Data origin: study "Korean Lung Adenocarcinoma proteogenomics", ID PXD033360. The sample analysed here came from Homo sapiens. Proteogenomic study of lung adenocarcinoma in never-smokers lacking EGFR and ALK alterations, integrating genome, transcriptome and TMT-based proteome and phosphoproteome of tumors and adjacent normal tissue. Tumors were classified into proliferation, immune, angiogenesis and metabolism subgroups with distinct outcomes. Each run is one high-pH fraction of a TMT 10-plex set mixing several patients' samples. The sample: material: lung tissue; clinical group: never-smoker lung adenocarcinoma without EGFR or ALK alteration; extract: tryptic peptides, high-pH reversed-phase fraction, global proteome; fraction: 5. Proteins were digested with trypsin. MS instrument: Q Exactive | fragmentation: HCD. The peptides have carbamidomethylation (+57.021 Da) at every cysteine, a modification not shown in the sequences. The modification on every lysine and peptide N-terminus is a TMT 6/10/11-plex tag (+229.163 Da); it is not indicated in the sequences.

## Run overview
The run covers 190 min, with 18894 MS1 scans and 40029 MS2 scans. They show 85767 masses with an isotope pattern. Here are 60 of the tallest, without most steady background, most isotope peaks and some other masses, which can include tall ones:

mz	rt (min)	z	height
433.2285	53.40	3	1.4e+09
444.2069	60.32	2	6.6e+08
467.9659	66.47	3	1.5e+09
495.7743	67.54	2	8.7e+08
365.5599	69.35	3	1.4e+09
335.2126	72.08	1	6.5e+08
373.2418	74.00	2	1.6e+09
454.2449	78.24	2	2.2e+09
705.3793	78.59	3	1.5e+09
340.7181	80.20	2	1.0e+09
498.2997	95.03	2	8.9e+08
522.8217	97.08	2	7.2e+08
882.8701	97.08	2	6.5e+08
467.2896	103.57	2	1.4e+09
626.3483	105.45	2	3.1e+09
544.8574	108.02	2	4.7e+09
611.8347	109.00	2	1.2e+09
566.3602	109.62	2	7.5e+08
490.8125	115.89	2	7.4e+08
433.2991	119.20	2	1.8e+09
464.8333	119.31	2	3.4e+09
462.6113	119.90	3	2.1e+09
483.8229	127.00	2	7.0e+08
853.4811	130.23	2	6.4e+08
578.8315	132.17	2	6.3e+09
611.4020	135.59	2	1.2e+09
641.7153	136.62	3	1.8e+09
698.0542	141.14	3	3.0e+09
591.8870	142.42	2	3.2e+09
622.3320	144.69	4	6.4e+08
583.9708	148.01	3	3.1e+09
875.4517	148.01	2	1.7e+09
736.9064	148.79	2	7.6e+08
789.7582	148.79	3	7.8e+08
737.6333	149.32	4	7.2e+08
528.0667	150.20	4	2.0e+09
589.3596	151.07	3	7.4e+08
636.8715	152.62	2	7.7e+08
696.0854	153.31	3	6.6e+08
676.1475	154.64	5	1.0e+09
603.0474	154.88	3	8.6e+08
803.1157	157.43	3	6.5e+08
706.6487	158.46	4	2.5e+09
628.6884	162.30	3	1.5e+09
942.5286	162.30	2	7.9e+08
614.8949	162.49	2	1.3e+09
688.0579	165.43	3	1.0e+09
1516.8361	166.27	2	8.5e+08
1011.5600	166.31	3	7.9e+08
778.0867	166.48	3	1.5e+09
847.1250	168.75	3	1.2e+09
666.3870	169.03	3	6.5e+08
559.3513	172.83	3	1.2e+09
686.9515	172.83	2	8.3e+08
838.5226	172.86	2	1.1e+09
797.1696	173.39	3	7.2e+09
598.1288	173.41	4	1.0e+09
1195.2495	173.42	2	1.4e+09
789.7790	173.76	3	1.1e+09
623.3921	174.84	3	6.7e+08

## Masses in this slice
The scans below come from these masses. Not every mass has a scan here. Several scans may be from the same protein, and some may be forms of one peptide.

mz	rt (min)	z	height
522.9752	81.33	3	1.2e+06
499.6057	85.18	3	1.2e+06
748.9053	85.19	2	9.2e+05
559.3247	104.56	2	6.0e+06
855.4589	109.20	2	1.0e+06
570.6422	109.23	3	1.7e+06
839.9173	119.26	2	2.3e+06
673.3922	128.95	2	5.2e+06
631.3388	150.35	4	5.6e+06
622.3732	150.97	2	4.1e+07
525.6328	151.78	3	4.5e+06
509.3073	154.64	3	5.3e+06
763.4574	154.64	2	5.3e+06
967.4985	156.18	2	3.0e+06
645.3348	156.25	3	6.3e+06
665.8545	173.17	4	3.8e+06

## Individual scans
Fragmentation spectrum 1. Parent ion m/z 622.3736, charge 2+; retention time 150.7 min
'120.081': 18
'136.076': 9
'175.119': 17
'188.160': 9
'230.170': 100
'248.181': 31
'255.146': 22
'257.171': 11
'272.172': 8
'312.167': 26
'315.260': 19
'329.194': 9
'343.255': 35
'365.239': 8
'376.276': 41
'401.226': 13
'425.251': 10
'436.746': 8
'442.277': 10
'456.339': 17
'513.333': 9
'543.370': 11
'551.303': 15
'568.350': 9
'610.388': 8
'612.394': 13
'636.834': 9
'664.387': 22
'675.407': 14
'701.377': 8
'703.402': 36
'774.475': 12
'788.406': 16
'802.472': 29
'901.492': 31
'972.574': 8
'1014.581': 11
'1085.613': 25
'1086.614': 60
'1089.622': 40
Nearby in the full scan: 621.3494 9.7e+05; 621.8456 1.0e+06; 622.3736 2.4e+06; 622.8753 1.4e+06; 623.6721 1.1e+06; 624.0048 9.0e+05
Peptide: LLSCVLGPR 99%
Protein: Phosphatidylserine lipase ABHD16A (ABHD16A, O95870)
Ion assignments:
  175.119 y1
  272.172 y2
  329.194 y3
  442.277 y4
  701.377 y6
  788.406 y7
  901.492 y8
  343.255 b1
  456.339 b2
  543.370 b3
  703.402 b4
  802.472 b5
  972.574 b7
  255.146 y2-NH3
  312.167 y3-NH3
  425.251 y4-NH3
  315.260 a1
  675.407 a4
  774.475 a5
  230.170 cleaved tag

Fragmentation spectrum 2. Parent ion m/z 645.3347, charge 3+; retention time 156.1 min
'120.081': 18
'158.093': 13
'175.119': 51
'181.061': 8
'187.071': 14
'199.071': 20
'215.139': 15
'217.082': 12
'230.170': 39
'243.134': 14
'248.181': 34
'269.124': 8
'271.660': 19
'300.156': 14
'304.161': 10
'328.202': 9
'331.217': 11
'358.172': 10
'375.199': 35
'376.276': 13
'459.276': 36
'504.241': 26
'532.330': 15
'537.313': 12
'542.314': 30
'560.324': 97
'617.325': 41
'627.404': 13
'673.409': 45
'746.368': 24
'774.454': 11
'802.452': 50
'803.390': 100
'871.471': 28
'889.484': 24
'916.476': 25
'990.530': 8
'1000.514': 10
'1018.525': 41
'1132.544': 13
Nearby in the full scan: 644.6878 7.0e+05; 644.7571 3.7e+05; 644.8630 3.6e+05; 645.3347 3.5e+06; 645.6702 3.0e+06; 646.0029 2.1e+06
Peptide: TQTLESELGELEAER 99%
Protein: Protein Daple (CCDC88C, Q9P219)
Ion assignments:
  175.119 y1
  304.161 y2
  375.199 y3
  504.241 y4
  617.325 y5
  746.368 y6
  803.390 y7
  916.476 y8
  1132.544 y10
  331.217 b1
  459.276 b2
  560.324 b3
  673.409 b4
  802.452 b5
  889.484 b6
  1018.525 b7
  158.093 y1-NH3
  358.172 y3-NH3
  542.314 b3-H2O
  871.471 b6-H2O
  1000.514 b7-H2O
  532.330 a3
  774.454 a5
  990.530 a7
  187.071 internal GE
  199.071 internal ES-H2O
  215.139 internal TL
  217.082 internal ES
  243.134 internal LE
  300.156 internal ELG
  230.170 cleaved tag

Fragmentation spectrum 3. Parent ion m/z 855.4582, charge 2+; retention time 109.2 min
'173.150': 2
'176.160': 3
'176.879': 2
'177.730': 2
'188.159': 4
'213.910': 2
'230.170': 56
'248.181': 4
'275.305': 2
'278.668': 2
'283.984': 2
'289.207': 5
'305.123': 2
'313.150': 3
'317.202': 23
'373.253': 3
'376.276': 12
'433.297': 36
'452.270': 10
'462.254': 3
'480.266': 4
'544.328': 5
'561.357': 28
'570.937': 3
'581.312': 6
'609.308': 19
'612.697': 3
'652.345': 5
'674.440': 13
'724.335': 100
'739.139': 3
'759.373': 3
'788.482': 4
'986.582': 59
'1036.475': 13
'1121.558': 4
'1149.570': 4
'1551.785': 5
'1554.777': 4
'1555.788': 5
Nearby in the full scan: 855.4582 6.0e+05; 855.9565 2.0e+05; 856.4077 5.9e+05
Peptide: SYEDPTNIQGK 99%
Protein: Spectrin alpha chain, erythrocytic 1 (SPTA1, P02549)
Ion assignments:
  376.276 y1
  433.297 y2
  561.357 y3
  674.440 y4
  788.482 y5
  986.582 y7
  317.202 b1
  480.266 b2
  609.308 b3
  724.335 b4
  1036.475 b7
  1149.570 b8
  544.328 y3-NH3
  462.254 b2-H2O
  289.207 a1
  452.270 a2
  581.312 a3
  313.150 internal PTN
  230.170 cleaved tag

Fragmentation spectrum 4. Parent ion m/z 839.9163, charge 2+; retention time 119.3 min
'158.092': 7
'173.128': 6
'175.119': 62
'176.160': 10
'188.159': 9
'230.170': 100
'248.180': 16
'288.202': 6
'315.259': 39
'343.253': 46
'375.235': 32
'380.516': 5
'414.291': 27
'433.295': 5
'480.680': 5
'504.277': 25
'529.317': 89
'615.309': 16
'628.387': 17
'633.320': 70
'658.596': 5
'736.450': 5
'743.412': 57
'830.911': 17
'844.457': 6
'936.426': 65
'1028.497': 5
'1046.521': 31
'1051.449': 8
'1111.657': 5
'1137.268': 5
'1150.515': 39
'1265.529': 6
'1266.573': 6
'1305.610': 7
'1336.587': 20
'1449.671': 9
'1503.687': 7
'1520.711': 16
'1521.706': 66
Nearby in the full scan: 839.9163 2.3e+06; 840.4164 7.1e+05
Peptide: LADVDTSDEESIR 99%
Protein: Melanophilin (MLPH, Q9BV36)
Ion assignments:
  175.119 y1
  288.202 y2
  375.235 y3
  504.277 y4
  633.320 y5
  936.426 y8
  1051.449 y9
  1150.515 y10
  1336.587 y12
  343.253 b1
  414.291 b2
  529.317 b3
  628.387 b4
  743.412 b5
  844.457 b6
  1046.521 b8
  158.092 y1-NH3
  615.309 y5-H2O
  315.259 a1
  830.911 precursor-H2O^2
  230.170 cleaved tag

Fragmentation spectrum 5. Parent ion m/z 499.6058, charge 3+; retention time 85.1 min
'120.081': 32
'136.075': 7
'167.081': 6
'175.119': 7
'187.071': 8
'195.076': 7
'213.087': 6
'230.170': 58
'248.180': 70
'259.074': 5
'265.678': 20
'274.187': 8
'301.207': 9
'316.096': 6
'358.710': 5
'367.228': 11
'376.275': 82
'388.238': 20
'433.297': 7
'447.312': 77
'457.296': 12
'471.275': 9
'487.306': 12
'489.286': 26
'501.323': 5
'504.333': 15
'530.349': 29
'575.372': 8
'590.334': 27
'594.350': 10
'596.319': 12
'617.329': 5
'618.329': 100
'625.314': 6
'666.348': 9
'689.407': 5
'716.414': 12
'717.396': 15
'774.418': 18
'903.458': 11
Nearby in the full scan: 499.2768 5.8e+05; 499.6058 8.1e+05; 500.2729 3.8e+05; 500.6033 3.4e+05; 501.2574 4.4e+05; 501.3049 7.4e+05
Peptide: ASTEVGEM(ox)AK 99%
Protein: Adenylate kinase 4, mitochondrial (AK4, P27144)
Ion assignments:
  376.275 y1
  447.312 y2
  594.350 y3
  301.207 b1
  388.238 b2
  489.286 b3
  618.329 b4
  717.396 b5
  774.418 b6
  903.458 b7
  530.349 y3-CH4SO
  716.414 y5-CH4SO
  471.275 b3-H2O
  590.334 a4
  187.071 internal GE
  230.170 cleaved tag

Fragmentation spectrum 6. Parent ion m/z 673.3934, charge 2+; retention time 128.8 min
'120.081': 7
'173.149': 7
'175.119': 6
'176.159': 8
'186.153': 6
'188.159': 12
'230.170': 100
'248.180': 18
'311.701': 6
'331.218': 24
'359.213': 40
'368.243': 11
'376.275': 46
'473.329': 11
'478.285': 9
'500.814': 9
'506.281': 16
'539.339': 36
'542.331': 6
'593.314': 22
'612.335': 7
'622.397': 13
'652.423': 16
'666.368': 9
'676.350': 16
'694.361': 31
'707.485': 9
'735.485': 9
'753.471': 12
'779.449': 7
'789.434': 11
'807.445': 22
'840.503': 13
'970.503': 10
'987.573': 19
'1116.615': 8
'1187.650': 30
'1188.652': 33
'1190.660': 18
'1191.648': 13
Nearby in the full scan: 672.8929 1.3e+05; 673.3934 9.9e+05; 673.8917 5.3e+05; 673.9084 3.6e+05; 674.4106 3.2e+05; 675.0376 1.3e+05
Peptide: EFSTIYK 99%
Protein: Spectrin alpha chain, erythrocytic 1 (SPTA1, P02549)
Ion assignments:
  376.275 y1
  539.339 y2
  652.423 y3
  753.471 y4
  840.503 y5
  987.573 y6
  359.213 b1
  506.281 b2
  593.314 b3
  694.361 b4
  807.445 b5
  970.503 b6
  676.350 b4-H2O
  789.434 b5-H2O
  331.218 a1
  478.285 a2
  666.368 a4
  779.449 a5
  120.081 immonium F
  230.170 cleaved tag

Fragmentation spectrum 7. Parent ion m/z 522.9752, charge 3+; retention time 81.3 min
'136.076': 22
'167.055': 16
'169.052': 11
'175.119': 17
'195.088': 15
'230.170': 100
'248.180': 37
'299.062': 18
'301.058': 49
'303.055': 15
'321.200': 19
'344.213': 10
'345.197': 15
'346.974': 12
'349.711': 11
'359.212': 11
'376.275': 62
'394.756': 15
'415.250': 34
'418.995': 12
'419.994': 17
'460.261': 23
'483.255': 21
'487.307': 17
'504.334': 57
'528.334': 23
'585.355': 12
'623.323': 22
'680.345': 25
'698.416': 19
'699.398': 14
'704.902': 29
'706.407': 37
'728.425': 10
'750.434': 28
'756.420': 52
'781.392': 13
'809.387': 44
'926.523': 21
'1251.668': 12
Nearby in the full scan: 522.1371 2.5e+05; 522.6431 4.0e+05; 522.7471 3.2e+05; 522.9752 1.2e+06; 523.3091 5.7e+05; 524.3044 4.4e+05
Peptide: NAIGGGGIGHQK 99%
Protein: ETS translocation variant 3 (ETV3, P41162)
Ion assignments:
  376.275 y1
  504.334 y2
  321.200 y3^2
  698.416 y4
  349.711 y4^2
  344.213 b1
  415.250 b2
  528.334 b3
  585.355 b4
  699.398 b6
  756.420 b7
  926.523 b9
  487.307 y2-NH3
  728.425 a7
  230.170 cleaved tag

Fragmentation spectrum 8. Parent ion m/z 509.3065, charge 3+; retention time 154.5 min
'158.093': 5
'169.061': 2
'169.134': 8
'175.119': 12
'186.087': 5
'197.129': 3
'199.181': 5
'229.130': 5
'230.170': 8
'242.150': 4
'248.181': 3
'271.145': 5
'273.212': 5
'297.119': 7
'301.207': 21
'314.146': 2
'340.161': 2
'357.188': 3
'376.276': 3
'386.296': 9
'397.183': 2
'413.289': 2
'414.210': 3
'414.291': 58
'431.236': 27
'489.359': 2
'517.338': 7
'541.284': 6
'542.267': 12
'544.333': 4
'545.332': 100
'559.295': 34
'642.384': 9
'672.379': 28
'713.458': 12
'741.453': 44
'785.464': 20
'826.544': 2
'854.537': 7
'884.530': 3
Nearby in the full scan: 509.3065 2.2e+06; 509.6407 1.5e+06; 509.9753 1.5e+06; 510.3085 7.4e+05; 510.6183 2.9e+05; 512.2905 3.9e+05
Peptide: ALMPVLLQGQAR 99%
Protein: Phosphatidylserine lipase ABHD16A (ABHD16A, O95870)
Ion assignments:
  175.119 y1
  431.236 y4
  559.295 y5
  672.379 y6
  785.464 y7
  884.530 y8
  301.207 b1
  414.291 b2
  545.332 b3
  642.384 b4
  741.453 b5
  854.537 b6
  158.093 y1-NH3
  229.130 y2-NH3
  357.188 y3-NH3
  414.210 y4-NH3
  542.267 y5-NH3
  273.212 a1
  386.296 a2
  517.338 a3
  713.458 a5
  826.544 a6
  169.134 internal PV-CO
  186.087 internal QG
  197.129 internal PV
  242.150 internal LQ
  314.146 internal QGQ
  230.170 cleaved tag

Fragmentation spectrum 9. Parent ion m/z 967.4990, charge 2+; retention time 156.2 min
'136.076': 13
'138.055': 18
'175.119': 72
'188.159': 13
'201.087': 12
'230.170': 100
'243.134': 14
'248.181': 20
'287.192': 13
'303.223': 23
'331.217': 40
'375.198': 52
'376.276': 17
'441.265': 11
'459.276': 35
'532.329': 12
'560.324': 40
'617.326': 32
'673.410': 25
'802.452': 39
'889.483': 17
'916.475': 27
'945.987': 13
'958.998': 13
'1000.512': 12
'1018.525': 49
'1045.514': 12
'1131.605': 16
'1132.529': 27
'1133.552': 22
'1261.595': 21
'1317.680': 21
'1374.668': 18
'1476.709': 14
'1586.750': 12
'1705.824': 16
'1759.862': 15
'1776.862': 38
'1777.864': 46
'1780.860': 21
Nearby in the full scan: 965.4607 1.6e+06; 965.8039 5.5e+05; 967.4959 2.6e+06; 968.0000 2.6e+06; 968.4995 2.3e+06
Same neutral mass as scan 2, at another charge and at about the same time. Shared peaks include scan 2's b4, b5, b6, b7, y1, y3, y5 and y8.
Peptide: TQTLESELGELEAER 99%
Protein: Protein Daple (CCDC88C, Q9P219)
Ion assignments:
  175.119 y1
  375.198 y3
  617.326 y5
  916.475 y8
  1045.514 y9
  1261.595 y11
  1374.668 y12
  331.217 b1
  459.276 b2
  560.324 b3
  673.410 b4
  802.452 b5
  889.483 b6
  1018.525 b7
  1131.605 b8
  1317.680 b10
  1759.862 b14
  1586.750 y14-NH3
  441.265 b2-H2O
  1000.512 b7-H2O
  303.223 a1
  532.329 a3
  201.087 internal EA
  243.134 internal LE
  230.170 cleaved tag

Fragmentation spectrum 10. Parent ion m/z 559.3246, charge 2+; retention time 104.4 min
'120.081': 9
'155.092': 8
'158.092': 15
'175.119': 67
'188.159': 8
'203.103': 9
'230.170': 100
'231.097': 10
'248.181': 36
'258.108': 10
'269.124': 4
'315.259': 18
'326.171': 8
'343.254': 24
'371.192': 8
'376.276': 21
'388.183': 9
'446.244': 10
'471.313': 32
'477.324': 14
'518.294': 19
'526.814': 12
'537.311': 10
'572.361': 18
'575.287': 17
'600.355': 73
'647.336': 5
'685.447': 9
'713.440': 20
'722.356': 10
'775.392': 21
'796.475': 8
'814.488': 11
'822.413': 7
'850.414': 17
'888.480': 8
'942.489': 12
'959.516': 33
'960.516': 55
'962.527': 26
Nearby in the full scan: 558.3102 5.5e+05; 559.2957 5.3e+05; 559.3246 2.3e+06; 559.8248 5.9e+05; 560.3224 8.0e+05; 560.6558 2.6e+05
Peptide: IQEITER 70%; else IQELTER 25%
These differ only by I and L, which have the same mass.
Protein: Spectrin alpha chain, erythrocytic 1 (SPTA1, P02549) (or a close relative)
Ion assignments for the leading candidate:
  175.119 y1
  518.294 y4
  647.336 y5
  775.392 y6
  343.254 b1
  471.313 b2
  600.355 b3
  713.440 b4
  814.488 b5
  158.092 y1-NH3
  388.183 y3-NH3
  796.475 b5-H2O
  315.259 a1
  572.361 a3
  685.447 a4
  203.103 internal TE-CO
  231.097 internal TE
  258.108 internal QE
  371.192 internal QEI
  230.170 cleaved tag

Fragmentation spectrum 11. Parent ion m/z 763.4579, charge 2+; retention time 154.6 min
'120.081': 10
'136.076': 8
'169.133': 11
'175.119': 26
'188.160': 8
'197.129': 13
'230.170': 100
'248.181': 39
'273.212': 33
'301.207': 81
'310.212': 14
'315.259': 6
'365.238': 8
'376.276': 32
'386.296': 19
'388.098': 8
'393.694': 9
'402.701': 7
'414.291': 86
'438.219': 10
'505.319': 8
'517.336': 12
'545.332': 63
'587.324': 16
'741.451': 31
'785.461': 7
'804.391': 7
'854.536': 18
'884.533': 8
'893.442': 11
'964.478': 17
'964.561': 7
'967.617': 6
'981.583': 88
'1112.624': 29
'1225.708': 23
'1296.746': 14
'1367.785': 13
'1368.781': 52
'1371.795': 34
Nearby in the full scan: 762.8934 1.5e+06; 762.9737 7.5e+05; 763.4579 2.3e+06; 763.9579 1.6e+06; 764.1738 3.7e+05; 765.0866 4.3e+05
The same neutral mass as scan 8, in a different charge state and at about the same time. The peaks in common include that scan's b1, b2, b3, b5, b6, y1, y7 and y8.
Peptide: ALMPVLLQGQAR 99%
Protein: Phosphatidylserine lipase ABHD16A (ABHD16A, O95870)
Ion assignments:
  175.119 y1
  785.461 y7
  884.533 y8
  981.583 y9
  1112.624 y10
  1225.708 y11
  301.207 b1
  414.291 b2
  545.332 b3
  741.451 b5
  854.536 b6
  967.617 b7
  964.561 y9-NH3
  273.212 a1
  386.296 a2
  517.336 a3
  169.133 internal PV-CO
  197.129 internal PV
  310.212 internal PVL
  230.170 cleaved tag

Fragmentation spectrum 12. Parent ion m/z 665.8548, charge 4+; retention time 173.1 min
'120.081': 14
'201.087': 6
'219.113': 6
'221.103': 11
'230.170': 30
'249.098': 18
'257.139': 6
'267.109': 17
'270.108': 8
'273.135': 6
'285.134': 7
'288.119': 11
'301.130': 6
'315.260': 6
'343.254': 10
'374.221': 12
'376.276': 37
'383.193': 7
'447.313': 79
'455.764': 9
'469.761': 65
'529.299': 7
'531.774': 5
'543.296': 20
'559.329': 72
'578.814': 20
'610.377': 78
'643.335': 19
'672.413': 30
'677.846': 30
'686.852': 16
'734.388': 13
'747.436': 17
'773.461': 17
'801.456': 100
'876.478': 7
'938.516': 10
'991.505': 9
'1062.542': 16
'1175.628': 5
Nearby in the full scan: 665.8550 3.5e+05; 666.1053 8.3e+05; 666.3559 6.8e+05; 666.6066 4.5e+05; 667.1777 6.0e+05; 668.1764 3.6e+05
Peptide: ITDLEHFAESLIADEHYAK 99%
Protein: Spectrin alpha chain, erythrocytic 1 (SPTA1, P02549)
Ion assignments:
  376.276 y1
  447.313 y2
  610.377 y3
  747.436 y4
  374.221 y4^2
  876.478 y5
  991.505 y6
  1062.542 y7
  531.774 y7^2
  1175.628 y8
  343.254 b1
  559.329 b3
  672.413 b4
  801.456 b5
  938.516 b6
  469.761 b6^2
  543.296 b7^2
  578.814 b8^2
  643.335 b9^2
  686.852 b10^2
  677.846 b10-H2O^2
  734.388 b11-H2O^2
  315.260 a1
  773.461 a5
  201.087 internal AE
  219.113 internal FA
  249.098 internal EH-H2O
  257.139 internal HF-CO
  267.109 internal EH
  270.108 internal AES-H2O
  273.135 internal HY-CO
  285.134 internal HF
  288.119 internal AES
  301.130 internal HY
  120.081 immonium F
  230.170 cleaved tag

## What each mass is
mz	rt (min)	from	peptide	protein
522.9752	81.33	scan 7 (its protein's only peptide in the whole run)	NAIGGGGIGHQK	ETV3 (rests on one peptide)
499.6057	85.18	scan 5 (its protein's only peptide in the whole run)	ASTEVGEM(ox)AK	AK4 (rests on one peptide)
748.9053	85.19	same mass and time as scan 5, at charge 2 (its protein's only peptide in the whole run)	ASTEVGEM(ox)AK	AK4 (rests on one peptide)
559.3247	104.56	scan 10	IQEITER (I or L uncertain)	SPTA1 (or a close relative)
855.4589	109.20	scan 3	SYEDPTNIQGK	SPTA1
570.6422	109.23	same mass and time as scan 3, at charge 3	SYEDPTNIQGK	SPTA1
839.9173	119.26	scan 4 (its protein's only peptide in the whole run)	LADVDTSDEESIR	MLPH (rests on one peptide)
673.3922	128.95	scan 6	EFSTIYK	SPTA1
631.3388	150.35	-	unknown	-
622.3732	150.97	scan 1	LLSCVLGPR	ABHD16A
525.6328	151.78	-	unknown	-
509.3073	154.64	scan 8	ALMPVLLQGQAR	ABHD16A
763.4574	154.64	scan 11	ALMPVLLQGQAR	ABHD16A
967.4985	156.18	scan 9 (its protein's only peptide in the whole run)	TQTLESELGELEAER	CCDC88C (rests on one peptide)
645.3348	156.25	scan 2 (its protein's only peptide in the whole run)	TQTLESELGELEAER	CCDC88C (rests on one peptide)
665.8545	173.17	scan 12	ITDLEHFAESLIADEHYAK	SPTA1

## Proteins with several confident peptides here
- Scans 1, 8 and 11: 2 peptides of Phosphatidylserine lipase ABHD16A (ABHD16A, O95870). These scans cover residues 4-12 and 232-243 of its 558 residues.
- Scans 3, 6, 10 and 12: 4 peptides of Spectrin alpha chain, erythrocytic 1 (SPTA1, P02549). These scans cover residues 80-90, 849-855, 1450-1468 and 2275-2281 of its 2419 residues. 1 of the peptides could also come from a close relative.